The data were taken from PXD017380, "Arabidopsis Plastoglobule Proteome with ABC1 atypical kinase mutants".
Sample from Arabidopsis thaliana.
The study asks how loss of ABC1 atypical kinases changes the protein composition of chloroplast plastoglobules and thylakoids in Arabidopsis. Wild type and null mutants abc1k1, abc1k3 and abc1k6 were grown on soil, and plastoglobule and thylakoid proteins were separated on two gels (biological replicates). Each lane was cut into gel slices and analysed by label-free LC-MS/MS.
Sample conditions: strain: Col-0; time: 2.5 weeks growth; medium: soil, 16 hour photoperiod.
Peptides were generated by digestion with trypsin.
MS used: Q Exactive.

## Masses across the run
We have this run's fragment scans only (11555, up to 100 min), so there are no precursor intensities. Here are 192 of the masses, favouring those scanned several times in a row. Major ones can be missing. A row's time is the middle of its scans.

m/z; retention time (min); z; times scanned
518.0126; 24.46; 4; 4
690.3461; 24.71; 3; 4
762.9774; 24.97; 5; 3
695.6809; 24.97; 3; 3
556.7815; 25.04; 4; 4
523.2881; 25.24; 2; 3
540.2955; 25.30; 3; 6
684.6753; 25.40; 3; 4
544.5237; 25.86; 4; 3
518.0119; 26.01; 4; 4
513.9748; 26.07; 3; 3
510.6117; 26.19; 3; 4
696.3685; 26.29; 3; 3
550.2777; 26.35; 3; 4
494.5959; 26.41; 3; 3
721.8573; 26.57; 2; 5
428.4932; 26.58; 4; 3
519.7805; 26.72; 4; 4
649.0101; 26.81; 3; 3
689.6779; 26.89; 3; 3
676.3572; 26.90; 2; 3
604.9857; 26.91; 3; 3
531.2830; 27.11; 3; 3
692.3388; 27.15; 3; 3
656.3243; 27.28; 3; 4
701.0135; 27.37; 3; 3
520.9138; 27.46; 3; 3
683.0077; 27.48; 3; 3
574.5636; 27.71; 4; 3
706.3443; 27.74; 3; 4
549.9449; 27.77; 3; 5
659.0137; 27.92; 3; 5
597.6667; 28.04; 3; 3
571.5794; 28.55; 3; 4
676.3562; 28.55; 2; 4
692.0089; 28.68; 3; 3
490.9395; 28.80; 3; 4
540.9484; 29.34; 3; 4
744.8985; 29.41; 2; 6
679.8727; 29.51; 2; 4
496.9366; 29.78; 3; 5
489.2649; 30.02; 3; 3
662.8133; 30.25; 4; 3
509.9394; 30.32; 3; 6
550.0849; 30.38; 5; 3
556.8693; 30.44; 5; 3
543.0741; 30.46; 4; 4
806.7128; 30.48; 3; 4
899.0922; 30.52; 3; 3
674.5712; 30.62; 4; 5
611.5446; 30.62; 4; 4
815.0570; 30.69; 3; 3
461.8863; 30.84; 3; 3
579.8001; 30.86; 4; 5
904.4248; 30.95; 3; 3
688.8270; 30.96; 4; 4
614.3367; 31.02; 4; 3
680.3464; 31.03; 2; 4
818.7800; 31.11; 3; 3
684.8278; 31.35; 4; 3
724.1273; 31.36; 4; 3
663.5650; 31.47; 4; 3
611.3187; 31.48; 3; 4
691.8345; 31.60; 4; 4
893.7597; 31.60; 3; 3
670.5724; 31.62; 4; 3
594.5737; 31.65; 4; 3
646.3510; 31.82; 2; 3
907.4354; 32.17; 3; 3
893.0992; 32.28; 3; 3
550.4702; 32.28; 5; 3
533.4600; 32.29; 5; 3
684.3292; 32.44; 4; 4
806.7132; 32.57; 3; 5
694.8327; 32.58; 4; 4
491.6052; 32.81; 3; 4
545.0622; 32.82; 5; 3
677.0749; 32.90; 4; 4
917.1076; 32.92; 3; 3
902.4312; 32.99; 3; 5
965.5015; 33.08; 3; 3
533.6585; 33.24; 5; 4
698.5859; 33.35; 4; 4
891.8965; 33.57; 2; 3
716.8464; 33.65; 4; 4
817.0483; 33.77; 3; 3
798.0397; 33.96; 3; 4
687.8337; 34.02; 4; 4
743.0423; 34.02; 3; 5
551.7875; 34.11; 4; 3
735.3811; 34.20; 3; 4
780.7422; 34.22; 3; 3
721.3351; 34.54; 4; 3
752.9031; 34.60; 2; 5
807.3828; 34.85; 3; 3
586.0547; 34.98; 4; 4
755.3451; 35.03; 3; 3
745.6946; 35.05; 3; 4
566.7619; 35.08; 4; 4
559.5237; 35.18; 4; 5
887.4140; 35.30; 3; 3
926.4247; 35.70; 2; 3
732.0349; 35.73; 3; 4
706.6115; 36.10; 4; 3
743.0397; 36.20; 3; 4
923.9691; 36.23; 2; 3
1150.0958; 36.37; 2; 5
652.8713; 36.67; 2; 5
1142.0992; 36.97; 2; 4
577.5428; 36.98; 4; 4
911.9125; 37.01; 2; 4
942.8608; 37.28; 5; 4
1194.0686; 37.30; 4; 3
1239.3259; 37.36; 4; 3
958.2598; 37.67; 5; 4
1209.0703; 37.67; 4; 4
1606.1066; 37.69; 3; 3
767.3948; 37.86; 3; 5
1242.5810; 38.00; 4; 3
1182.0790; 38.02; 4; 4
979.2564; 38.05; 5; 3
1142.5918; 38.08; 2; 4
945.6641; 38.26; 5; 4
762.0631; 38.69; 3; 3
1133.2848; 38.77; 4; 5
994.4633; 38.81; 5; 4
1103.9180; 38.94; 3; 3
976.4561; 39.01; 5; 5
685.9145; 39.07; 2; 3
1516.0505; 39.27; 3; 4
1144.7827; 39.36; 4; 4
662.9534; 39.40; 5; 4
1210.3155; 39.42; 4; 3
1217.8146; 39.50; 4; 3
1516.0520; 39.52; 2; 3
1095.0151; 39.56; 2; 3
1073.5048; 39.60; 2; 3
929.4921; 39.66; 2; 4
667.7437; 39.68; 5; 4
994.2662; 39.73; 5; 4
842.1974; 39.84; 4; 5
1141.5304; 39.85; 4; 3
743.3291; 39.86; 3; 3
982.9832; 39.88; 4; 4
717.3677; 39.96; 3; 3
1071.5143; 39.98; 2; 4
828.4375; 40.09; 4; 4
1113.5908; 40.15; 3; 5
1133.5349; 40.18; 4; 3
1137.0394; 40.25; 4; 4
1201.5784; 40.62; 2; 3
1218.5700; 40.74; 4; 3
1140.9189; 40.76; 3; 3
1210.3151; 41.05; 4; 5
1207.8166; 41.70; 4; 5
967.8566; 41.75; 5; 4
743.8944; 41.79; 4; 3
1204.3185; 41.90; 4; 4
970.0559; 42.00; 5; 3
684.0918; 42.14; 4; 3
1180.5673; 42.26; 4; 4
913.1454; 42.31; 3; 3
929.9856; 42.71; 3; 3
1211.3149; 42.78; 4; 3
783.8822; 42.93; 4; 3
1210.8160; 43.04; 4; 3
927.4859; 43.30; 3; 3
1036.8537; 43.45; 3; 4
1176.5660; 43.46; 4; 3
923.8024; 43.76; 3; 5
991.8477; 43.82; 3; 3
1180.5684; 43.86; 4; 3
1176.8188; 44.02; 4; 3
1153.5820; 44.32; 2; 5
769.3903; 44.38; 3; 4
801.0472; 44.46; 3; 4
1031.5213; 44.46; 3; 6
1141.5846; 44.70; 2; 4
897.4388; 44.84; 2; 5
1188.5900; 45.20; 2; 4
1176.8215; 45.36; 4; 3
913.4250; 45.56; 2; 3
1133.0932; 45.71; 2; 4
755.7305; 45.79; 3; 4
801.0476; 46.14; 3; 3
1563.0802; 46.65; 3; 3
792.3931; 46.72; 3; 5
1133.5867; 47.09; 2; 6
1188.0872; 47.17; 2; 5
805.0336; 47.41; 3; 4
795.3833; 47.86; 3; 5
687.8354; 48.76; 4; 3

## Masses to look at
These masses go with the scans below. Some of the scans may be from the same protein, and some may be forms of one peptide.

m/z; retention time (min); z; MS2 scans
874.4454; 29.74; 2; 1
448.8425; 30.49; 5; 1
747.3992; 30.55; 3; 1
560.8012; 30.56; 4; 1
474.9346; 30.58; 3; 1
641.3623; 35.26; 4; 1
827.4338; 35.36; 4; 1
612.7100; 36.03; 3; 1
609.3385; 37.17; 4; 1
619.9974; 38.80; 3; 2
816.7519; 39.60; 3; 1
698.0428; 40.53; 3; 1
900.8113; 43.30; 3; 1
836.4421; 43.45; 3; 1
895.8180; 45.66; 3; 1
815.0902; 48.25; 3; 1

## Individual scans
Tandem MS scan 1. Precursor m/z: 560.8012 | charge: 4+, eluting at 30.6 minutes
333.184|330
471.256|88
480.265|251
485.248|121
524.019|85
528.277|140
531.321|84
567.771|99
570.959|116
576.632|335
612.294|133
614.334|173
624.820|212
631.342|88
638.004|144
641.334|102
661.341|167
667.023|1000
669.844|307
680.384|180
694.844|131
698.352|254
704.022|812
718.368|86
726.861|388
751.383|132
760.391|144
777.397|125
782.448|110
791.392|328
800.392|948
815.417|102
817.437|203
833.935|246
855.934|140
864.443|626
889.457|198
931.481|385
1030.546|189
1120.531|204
Explained peaks:
ion	m/z
y3 +FWK	480.265
y5 +SI	680.384
y6 +H	817.437
y7 +N	931.481
y8 +V	1030.546
y11²⁺ +GGH	641.334
y12²⁺ +G	669.844
y13²⁺ +N	726.861
y14²⁺ +F	800.392
y15²⁺ +K	864.443
y15³⁺	576.632
y16³⁺ +I	614.334
y17³⁺ +A	638.004
y18³⁺ +S	667.023
y14-H2O²⁺	791.392
y15-NH3²⁺	855.934
b9-H2O²⁺	471.256
b11-H2O²⁺	528.277
b16-H2O²⁺	815.417
Call: LQSAIKFNGGGHVNHSIFWK
Probability correct: 0.99
From: Superoxide dismutase [Mn] 1, mitochondrial (MSD1, O81235)

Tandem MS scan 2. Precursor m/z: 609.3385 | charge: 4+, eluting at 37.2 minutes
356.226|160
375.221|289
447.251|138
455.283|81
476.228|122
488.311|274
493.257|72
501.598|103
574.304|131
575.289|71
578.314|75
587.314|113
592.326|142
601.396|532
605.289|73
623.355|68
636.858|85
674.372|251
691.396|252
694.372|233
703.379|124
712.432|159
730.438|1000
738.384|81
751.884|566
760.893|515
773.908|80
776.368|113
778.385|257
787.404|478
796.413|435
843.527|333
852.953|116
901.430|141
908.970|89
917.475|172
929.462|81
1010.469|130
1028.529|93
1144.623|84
Explained peaks:
ion	m/z
y3 +VEK	375.221
y4 +L	488.311
y5 +L	601.396
y6 +E	730.438
y7 +L	843.527
y10 +DDA	1144.623
b4	493.257
b5 +V	592.326
b6 +V	691.396
b13²⁺	703.379
b14²⁺ +D	760.893
b15²⁺ +A	796.413
b16²⁺ +L	852.953
b17²⁺ +E	917.475
y6-H2O	712.432
b4-NH3	476.228
b6-NH3	674.372
b12-H2O²⁺	636.858
b13-H2O²⁺	694.372
b14-H2O²⁺	751.884
b15-H2O²⁺	787.404
b17-NH3²⁺	908.970
Call: QNLHVVKPSTSVDDALELLVEK
Probability correct: 0.99
From: CBS domain-containing protein CBSX2, chloroplastic (CBSX2, Q9C5D0)

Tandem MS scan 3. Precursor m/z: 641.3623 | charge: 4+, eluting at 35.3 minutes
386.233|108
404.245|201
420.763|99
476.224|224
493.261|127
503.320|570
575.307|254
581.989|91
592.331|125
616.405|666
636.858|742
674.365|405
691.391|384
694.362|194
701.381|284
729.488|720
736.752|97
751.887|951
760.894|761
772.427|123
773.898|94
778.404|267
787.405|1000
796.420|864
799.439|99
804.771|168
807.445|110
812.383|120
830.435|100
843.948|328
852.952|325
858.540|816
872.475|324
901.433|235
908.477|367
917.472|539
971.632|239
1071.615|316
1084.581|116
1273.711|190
Against scan 2, this peptide measures about 128.10 Da heavier. Recurring here: that scan's b4, b5, b6, b14²⁺, b15²⁺, b16²⁺ and b17²⁺. Moved by the same mass: that scan's y3 to 503.320 (y4 here), y4 to 616.405 (y5 here), y5 to 729.488 (y6 here), y6 to 858.540 (y7 here), y7 to 971.632 (y8 here).
Explained peaks:
ion	m/z
y3 +EKK	404.245
y4 +V	503.320
y5 +L	616.405
y6 +L	729.488
y7 +E	858.540
y8 +L	971.632
y11²⁺ +DDA	636.858
y16²⁺	872.475
y16³⁺	581.989
b4	493.261
b5 +V	592.331
b6 +V	691.391
b14²⁺	760.894
b15²⁺ +A	796.420
b16²⁺ +L	852.952
b17²⁺ +E	917.472
y7-H2O²⁺	420.763
b4-NH3	476.224
b6-NH3	674.365
b12-NH3	1273.711
b13-H2O²⁺	694.362
b14-H2O²⁺	751.887
b15-H2O²⁺	787.405
b16-H2O²⁺	843.948
b17-H2O²⁺	908.477
Call: QNLHVVKPSTSVDDALELLVEKK
Probability correct: 0.99
From: CBS domain-containing protein CBSX2, chloroplastic (CBSX2, Q9C5D0)

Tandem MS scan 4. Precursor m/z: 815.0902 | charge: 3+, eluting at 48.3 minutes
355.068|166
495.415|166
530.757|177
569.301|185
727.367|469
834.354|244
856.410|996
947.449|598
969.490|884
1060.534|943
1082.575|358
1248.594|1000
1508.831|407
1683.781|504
Explained peaks:
ion	m/z
y7	727.367
y8 +E	856.410
y9 +I	969.490
y10 +L	1082.575
b9	947.449
b10 +L	1060.534
b12 +MG	1248.594
Call: YPNTGTEALLMGILIEGTSFTSK
Probability correct: 0.90
From: ATP-dependent Clp protease ATP-binding subunit CLPT2, chloroplastic (CLPT2, Q8GW78)

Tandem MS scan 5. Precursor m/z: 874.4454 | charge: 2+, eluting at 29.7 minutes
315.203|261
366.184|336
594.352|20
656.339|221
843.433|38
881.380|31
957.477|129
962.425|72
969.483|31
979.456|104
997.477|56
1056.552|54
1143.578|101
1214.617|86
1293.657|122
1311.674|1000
Explained peaks:
ion	m/z
y3 +PAK	315.203
y8	843.433
y9 +N	957.477
y10 +V	1056.552
y11 +S	1143.578
y12 +A	1214.617
y13 +P	1311.674
y13²⁺	656.339
b3 +FFA	366.184
y13-H2O	1293.657
Call: FFAAPASVNNNNSVPAK
Probability correct: 0.99
From: CBS domain-containing protein CBSX2, chloroplastic (CBSX2, Q9C5D0)

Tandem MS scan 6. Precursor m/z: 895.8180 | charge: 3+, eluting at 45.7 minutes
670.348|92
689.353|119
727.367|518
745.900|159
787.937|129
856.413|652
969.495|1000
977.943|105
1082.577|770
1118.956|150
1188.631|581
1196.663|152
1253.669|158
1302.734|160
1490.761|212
Explained peaks:
ion	m/z
y6	670.348
y7 +G	727.367
y8 +E	856.413
y9 +I	969.495
y10 +L	1082.577
b11	1188.631
Call: LKYPNTGTEALLMGILIEGTSFTSK as its M+1 isotope
Probability correct: 0.90
From: ATP-dependent Clp protease ATP-binding subunit CLPT2, chloroplastic (CLPT2, Q8GW78)

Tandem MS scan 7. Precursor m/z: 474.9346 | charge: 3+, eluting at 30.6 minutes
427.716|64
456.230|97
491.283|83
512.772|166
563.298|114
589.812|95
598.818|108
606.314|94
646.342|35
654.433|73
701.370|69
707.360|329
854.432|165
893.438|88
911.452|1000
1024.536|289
Explained peaks:
ion	m/z
y4	491.283
y5 +D	606.314
y6 +T	707.360
y7 +F	854.432
y7²⁺	427.716
y8 +G	911.452
y8²⁺	456.230
y9 +L	1024.536
y9²⁺	512.772
y10²⁺ +T	563.298
y11²⁺ +A	598.818
y8-H2O	893.438
y11-H2O²⁺	589.812
Call: ILATLGFTDEKSK
Probability correct: 0.99
From: ATP-dependent Clp protease ATP-binding subunit CLPT2, chloroplastic (CLPT2, Q8GW78)

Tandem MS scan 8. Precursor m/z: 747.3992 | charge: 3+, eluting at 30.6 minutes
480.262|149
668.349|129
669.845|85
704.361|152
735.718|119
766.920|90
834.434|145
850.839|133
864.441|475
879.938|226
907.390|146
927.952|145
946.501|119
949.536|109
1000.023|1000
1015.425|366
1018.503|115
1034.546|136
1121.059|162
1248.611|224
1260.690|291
Same neutral mass as scan 1, in a different charge state and at about the same time. The peaks in common include scan 1's y3, y12²⁺ and y15²⁺.
Explained peaks:
ion	m/z
y3 +FWK	480.262
y12²⁺	669.845
y15²⁺ +KFN	864.441
y18²⁺ +SAI	1000.023
Call: LQSAIKFNGGGHVNHSIFWK
Probability correct: 0.60
From: Superoxide dismutase [Mn] 1, mitochondrial (MSD1, O81235), if the peptide is right

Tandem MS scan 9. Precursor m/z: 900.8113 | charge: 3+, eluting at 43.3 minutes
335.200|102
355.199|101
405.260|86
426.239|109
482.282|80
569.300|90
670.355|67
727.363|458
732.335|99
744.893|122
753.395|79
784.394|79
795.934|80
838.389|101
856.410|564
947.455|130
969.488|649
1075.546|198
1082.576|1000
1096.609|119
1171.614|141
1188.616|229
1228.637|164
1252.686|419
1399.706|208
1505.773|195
Against scan 4, this peptide measures about 257.16 Da heavier. The peaks in common include that scan's y7, y8, y9 and y10. Shifted by that mass: that scan's b12 to 1505.773 (b14 here).
Explained peaks:
ion	m/z
y5	569.300
y7 +GT	727.363
y8 +E	856.410
y9 +I	969.488
y10 +L	1082.576
y12 +GI	1252.686
y13 +M[+15.9949]	1399.706
b10	1075.546
b11 +L	1188.616
b14 +LM[+15.9949]G	1505.773
b14²⁺	753.395
y8-H2O	838.389
b11-NH3	1171.614
Call: LKYPNTGTEALLM[+15.9949]GILIEGTSFTSK
Probability correct: 0.90
From: ATP-dependent Clp protease ATP-binding subunit CLPT2, chloroplastic (CLPT2, Q8GW78)

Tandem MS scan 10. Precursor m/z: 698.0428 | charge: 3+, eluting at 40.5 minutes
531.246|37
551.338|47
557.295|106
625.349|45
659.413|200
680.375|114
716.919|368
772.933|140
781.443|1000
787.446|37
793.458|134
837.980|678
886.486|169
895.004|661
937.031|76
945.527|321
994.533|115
Explained peaks:
ion	m/z
y4	551.338
y5 +E	680.375
y6 +L	793.458
y11²⁺	659.413
y12²⁺ +D	716.919
y13²⁺ +E	781.443
y14²⁺ +L	837.980
y15²⁺ +N	895.004
y16²⁺ +T	945.527
b5	531.246
y13-NH3²⁺	772.933
y15-NH3²⁺	886.486
Call: DSTNLEDAARLLLETKFR
Probability correct: 0.99
From: CBS domain-containing protein CBSX2, chloroplastic (CBSX2, Q9C5D0)

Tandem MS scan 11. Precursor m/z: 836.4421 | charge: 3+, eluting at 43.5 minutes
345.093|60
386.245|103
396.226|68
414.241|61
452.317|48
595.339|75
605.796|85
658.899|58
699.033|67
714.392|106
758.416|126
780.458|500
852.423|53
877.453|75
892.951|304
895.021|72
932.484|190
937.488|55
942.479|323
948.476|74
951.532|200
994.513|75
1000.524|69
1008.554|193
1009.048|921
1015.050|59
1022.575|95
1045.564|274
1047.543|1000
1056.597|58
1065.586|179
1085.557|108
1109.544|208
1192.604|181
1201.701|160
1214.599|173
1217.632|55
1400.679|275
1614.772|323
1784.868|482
Explained peaks:
ion	m/z
y5	714.392
y6 +Y	877.453
y7 +A	948.476
y8 +H	1085.557
y9 +E	1214.599
y10 +W	1400.679
y12 +DV	1614.772
y14 +GI	1784.868
y14²⁺	892.951
y15²⁺ +V	942.479
y17²⁺ +PL	1047.543
b5	414.241
b9	780.458
b11 +ID	1008.554
b5-H2O	396.226
a5	386.245
Call: GGSLVPLVGIDVWEHAYYLQYK
Probability correct: 0.99
From: Superoxide dismutase [Mn] 1, mitochondrial (MSD1, O81235)

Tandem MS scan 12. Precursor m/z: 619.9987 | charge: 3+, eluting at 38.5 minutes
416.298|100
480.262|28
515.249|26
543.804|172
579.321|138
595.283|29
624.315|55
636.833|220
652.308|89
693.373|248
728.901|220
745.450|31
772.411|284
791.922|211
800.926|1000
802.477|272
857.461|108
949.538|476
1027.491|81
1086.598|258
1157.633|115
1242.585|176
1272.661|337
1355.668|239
Explained peaks:
ion	m/z
y7	745.450
y8 +G	802.477
y9 +F	949.538
y10 +H	1086.598
y10²⁺	543.804
y11 +A	1157.633
y11²⁺	579.321
y12 +D	1272.661
y12²⁺	636.833
y13²⁺ +I	693.373
y14²⁺ +A	728.901
y15²⁺ +S	772.411
y16²⁺ +G	800.926
y17²⁺ +L	857.461
y16-H2O²⁺	791.922
Call: GSLGSAIDAHFGSLEGLVK
Probability correct: 0.99
From: Superoxide dismutase [Mn] 1, mitochondrial (MSD1, O81235)

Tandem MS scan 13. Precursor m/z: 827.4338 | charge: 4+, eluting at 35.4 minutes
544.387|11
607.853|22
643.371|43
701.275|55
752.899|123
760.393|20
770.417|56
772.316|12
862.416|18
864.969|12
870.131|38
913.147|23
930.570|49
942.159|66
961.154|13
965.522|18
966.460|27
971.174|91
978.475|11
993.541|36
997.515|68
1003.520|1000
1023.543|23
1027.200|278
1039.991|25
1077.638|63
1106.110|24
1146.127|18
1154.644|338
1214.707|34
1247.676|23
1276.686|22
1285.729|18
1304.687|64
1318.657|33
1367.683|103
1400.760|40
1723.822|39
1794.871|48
Explained peaks:
ion	m/z
y5	544.387
y9	930.570
y10 +F	1077.638
y11 +H	1214.707
y11²⁺	607.853
y12 +A	1285.729
y12²⁺	643.371
y13 +D	1400.760
y17²⁺	864.969
y20²⁺ +GSL	993.541
y22²⁺ +PK	1106.110
y23²⁺ +P	1154.644
y25²⁺ +GE	1247.676
y27²⁺ +GG	1304.687
y27³⁺	870.131
y28³⁺ +E	913.147
y29³⁺ +S	942.159
y30³⁺ +S	971.174
y31³⁺ +P	1003.520
y32³⁺ +A	1027.200
b31³⁺	978.475
y23-NH3²⁺	1146.127
Call: NLAPSSEGGGEPPKGSLGSAIDAHFGSLEGLVKK
Probability correct: 0.99
From: Superoxide dismutase [Mn] 1, mitochondrial (MSD1, O81235)

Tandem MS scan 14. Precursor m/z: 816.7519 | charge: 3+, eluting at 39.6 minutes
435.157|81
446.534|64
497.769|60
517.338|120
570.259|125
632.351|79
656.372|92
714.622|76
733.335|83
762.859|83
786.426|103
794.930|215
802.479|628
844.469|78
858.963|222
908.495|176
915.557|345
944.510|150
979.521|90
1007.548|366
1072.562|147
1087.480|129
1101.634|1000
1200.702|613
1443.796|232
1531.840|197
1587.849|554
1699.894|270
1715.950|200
Explained peaks:
ion	m/z
y4	517.338
y7 +GLD	802.479
y8 +L	915.557
y9 +W	1101.634
y10 +V	1200.702
y12 +GW	1443.796
y14 +GS	1587.849
y19²⁺	1007.548
b4	435.157
Call: M[+15.9949]SAEGAAVQGSGWVWLGLDKELK
Probability correct: 0.90
From: Superoxide dismutase [Mn] 1, mitochondrial (MSD1, O81235)

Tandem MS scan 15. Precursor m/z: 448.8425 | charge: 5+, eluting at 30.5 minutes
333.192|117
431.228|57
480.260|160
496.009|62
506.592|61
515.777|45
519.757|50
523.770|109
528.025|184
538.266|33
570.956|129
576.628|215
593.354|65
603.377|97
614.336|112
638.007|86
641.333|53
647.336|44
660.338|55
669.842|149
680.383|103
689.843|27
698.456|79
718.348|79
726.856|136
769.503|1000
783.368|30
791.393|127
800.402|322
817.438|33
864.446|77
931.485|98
Same neutral mass as scan 1, in a different charge state and at about the same time. The peaks in common include scan 1's y11²⁺, y12²⁺, y13²⁺, y14²⁺, y15²⁺, y15³⁺, y16³⁺ and y17³⁺.
Explained peaks:
ion	m/z
y2 +WK	333.192
y3 +F	480.260
y4 +I	593.354
y5 +S	680.383
y6 +H	817.438
y7 +N	931.485
y8²⁺ +V	515.777
y11²⁺ +GGH	641.333
y12²⁺ +G	669.842
y13²⁺ +N	726.856
y14²⁺ +F	800.402
y15²⁺ +K	864.446
y15³⁺	576.628
y16³⁺ +I	614.336
y17³⁺ +A	638.007
y13-NH3²⁺	718.348
y14-H2O²⁺	791.393
Call: LQSAIKFNGGGHVNHSIFWK
Probability correct: 0.99
From: Superoxide dismutase [Mn] 1, mitochondrial (MSD1, O81235)

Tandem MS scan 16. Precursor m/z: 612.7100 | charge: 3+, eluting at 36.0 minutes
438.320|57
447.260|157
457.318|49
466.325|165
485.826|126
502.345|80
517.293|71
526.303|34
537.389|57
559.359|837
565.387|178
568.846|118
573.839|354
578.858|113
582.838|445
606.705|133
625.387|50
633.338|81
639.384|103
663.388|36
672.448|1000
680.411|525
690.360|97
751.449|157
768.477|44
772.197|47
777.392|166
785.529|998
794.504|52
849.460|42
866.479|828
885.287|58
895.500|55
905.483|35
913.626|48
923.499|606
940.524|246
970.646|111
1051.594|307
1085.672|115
Explained peaks:
ion	m/z
y5	559.359
y6 +I	672.448
y7 +L	785.529
y8 +K	913.626
y8²⁺	457.318
y9 +G	970.646
y9²⁺	485.826
y10 +D	1085.672
y11²⁺ +A	578.858
b5	565.387
b6 +D	680.411
b7 +A	751.449
b8 +D	866.479
b9 +G	923.499
b10 +K	1051.594
b10²⁺	526.303
b11²⁺ +L	582.838
b12²⁺ +I	639.384
b6-NH3	663.388
b8-NH3	849.460
b9-H2O	905.483
b10-H2O²⁺	517.293
b11-H2O²⁺	573.839
a5	537.389
a9	895.500
parent-H2O³⁺	606.705
Call: RLPVVDADGKLIGILTR
Probability correct: 0.99
From: CBS domain-containing protein CBSX2, chloroplastic (CBSX2, Q9C5D0)

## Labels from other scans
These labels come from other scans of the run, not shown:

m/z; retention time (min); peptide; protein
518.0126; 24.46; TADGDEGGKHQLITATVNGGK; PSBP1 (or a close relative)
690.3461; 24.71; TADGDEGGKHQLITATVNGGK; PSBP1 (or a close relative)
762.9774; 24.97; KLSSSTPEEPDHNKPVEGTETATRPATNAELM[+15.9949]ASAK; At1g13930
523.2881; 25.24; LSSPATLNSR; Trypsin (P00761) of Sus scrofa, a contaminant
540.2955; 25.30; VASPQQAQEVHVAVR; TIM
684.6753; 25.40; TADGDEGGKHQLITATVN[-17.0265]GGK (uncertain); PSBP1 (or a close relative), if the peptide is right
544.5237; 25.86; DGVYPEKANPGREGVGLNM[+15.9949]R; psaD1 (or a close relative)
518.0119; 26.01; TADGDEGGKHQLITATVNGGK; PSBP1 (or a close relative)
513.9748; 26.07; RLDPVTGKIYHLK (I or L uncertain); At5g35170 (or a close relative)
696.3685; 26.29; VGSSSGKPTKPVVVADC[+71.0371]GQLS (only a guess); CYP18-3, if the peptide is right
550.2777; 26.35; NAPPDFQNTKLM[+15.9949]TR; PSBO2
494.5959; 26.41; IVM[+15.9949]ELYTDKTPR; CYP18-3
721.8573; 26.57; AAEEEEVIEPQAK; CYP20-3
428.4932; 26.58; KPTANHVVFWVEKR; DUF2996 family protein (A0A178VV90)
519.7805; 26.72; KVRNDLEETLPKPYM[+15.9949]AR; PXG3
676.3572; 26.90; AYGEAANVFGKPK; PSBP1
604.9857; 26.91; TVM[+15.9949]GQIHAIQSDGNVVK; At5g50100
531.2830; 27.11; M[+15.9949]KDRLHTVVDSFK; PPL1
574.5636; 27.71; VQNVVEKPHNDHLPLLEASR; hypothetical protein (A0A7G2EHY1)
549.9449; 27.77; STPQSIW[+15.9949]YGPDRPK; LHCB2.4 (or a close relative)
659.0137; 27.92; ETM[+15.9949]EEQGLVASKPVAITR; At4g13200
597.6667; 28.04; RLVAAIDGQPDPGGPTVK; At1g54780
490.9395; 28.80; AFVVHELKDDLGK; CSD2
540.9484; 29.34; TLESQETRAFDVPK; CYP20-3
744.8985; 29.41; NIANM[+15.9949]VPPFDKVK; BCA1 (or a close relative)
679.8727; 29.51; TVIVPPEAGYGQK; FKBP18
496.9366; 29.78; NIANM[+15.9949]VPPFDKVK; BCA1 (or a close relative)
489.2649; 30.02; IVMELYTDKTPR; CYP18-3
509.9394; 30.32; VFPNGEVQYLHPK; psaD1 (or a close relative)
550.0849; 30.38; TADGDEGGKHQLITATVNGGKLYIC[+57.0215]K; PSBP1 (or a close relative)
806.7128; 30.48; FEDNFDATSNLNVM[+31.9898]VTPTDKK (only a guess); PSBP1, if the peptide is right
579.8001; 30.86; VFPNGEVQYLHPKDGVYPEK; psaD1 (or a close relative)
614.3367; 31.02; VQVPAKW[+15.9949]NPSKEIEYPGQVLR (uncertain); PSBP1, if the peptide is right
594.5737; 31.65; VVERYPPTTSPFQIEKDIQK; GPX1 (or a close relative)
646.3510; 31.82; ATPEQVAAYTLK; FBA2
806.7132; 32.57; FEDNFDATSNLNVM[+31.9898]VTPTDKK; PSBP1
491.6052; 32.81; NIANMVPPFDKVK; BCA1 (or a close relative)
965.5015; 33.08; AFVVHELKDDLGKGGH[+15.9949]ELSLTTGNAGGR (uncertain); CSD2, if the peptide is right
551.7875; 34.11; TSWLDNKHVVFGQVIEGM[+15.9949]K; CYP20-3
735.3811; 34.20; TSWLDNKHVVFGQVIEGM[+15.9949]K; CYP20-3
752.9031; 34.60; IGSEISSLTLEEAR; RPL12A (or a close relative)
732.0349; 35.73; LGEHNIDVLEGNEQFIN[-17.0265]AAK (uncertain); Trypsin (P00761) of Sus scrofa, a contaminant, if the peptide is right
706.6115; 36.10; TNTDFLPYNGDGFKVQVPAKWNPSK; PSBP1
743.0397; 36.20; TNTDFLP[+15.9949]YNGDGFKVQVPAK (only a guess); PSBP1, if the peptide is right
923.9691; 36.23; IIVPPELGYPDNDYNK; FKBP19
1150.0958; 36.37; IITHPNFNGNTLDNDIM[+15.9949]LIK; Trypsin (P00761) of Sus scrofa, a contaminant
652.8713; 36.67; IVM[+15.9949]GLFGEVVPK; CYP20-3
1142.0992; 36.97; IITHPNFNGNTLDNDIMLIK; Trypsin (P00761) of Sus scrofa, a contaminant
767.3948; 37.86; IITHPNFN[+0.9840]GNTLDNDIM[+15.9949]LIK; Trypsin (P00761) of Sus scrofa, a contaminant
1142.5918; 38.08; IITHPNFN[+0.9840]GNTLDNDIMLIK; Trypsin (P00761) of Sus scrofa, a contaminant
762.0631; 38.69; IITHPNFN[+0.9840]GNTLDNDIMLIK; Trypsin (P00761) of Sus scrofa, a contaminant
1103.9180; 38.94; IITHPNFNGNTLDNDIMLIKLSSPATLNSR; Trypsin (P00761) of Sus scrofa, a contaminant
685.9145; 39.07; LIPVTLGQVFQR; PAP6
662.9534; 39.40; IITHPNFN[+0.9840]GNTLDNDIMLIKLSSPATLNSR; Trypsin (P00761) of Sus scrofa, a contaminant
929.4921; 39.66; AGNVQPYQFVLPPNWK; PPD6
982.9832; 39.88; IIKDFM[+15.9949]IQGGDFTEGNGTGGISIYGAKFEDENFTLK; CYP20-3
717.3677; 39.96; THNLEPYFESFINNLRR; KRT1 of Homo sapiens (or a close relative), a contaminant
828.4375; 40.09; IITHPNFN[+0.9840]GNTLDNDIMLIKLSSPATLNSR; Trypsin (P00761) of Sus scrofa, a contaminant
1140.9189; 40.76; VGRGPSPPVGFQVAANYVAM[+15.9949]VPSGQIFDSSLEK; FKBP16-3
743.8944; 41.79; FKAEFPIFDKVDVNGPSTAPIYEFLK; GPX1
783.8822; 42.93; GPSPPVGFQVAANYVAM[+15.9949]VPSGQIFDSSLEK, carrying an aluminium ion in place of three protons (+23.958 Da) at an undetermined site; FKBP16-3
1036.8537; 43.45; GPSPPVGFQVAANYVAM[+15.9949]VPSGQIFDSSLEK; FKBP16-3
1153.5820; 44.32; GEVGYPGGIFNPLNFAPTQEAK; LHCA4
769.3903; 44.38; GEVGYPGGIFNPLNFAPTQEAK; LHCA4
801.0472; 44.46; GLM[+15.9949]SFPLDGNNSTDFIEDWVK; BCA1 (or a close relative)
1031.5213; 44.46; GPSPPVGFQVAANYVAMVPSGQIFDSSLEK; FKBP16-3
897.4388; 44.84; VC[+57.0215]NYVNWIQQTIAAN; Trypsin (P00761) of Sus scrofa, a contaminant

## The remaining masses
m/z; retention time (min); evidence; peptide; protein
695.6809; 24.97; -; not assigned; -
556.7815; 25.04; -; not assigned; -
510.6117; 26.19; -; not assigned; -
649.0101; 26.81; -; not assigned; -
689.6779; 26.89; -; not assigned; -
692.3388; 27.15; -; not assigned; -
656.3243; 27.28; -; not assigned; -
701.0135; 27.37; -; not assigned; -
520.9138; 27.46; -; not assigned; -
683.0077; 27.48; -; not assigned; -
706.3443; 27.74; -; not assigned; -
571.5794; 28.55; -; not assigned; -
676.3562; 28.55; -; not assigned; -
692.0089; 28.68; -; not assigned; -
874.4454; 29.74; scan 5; FFAAPASVNNNNSVPAK; CBSX2
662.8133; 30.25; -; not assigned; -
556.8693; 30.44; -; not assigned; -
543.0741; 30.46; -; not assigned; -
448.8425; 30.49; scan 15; LQSAIKFNGGGHVNHSIFWK; MSD1
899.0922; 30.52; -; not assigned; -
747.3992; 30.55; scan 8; LQSAIKFNGGGHVNHSIFWK (uncertain); MSD1, if the peptide is right
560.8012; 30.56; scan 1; LQSAIKFNGGGHVNHSIFWK; MSD1
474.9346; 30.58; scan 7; ILATLGFTDEKSK; CLPT2
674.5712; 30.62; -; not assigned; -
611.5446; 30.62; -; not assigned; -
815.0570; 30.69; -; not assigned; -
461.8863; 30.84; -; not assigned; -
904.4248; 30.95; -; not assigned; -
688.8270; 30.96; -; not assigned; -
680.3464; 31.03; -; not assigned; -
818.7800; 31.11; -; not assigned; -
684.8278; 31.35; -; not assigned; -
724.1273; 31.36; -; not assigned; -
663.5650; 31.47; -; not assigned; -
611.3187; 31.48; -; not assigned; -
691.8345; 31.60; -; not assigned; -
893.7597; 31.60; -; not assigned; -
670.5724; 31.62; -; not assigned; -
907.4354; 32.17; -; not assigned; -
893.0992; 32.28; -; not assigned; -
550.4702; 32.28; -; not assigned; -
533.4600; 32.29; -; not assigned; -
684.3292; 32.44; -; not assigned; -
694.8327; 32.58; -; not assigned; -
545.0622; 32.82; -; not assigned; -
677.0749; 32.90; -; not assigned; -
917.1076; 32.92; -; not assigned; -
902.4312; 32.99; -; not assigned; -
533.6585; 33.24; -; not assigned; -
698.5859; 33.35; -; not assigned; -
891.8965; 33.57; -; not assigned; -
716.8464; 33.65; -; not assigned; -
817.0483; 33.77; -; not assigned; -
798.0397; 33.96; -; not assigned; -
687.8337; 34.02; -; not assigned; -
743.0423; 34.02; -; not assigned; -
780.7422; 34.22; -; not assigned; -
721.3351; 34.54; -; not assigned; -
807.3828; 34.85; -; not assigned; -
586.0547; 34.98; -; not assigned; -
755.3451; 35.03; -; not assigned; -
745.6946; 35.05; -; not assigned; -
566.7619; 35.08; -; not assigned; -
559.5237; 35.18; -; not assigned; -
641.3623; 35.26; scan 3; QNLHVVKPSTSVDDALELLVEKK; CBSX2
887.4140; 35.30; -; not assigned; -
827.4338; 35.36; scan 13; NLAPSSEGGGEPPKGSLGSAIDAHFGSLEGLVKK; MSD1
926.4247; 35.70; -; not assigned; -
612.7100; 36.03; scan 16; RLPVVDADGKLIGILTR; CBSX2
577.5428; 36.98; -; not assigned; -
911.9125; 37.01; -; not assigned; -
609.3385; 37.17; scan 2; QNLHVVKPSTSVDDALELLVEK; CBSX2
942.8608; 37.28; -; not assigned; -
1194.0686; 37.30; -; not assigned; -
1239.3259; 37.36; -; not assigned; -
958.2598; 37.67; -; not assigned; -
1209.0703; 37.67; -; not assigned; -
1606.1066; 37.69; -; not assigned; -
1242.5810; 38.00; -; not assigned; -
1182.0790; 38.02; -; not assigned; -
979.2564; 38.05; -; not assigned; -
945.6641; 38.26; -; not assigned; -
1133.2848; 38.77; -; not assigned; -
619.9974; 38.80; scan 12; GSLGSAIDAHFGSLEGLVK; MSD1
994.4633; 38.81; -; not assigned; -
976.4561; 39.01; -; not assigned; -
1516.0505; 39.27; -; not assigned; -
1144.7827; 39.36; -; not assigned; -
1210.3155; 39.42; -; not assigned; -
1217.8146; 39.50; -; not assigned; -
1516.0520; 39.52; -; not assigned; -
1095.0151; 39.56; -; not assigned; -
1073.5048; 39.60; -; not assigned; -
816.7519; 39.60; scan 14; M[+15.9949]SAEGAAVQGSGWVWLGLDKELK; MSD1
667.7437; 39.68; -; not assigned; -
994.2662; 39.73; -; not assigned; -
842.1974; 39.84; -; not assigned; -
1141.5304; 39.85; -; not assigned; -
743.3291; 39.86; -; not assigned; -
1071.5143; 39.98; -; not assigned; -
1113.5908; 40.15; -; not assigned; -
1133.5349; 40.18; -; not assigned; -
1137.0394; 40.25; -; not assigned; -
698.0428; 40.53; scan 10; DSTNLEDAARLLLETKFR; CBSX2
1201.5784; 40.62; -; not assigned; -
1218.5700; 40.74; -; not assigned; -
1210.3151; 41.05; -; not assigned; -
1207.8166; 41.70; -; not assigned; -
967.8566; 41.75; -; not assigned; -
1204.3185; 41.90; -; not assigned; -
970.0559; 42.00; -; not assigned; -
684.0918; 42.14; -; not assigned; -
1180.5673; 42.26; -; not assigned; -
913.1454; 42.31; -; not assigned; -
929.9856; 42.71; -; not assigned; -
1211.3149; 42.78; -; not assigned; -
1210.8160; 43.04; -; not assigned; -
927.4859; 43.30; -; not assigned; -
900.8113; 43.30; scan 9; LKYPNTGTEALLM[+15.9949]GILIEGTSFTSK; CLPT2
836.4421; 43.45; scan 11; GGSLVPLVGIDVWEHAYYLQYK; MSD1
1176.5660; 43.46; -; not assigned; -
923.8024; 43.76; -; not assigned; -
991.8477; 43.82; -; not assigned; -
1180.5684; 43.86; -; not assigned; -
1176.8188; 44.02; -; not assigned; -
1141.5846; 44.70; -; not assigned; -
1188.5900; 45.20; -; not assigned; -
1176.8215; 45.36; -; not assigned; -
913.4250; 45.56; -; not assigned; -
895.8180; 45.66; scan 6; LKYPNTGTEALLMGILIEGTSFTSK as its M+1 isotope; CLPT2
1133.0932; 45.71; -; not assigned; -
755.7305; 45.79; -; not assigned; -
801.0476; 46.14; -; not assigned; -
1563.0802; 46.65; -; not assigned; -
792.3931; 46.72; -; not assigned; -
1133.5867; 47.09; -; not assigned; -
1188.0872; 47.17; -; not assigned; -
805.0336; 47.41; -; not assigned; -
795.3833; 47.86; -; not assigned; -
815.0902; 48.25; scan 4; YPNTGTEALLMGILIEGTSFTSK; CLPT2
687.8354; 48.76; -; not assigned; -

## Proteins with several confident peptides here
- Scans 1, 11, 12, 13, 14 and 15: 5 peptides of Superoxide dismutase [Mn] 1, mitochondrial (MSD1, O81235). These scans cover residues 89-165 and 182-203 of its 231 residues. Scan 8 may belong here too.
- Scans 2, 3, 5, 10 and 16: 5 peptides of CBS domain-containing protein CBSX2, chloroplastic (CBSX2, Q9C5D0). These scans cover residues 57-73, 87-109 and 186-220 of its 238 residues.
- Scans 4, 6, 7 and 9: 3 peptides of ATP-dependent Clp protease ATP-binding subunit CLPT2, chloroplastic (CLPT2, Q8GW78). These scans cover residues 112-136 and 215-227 of its 241 residues.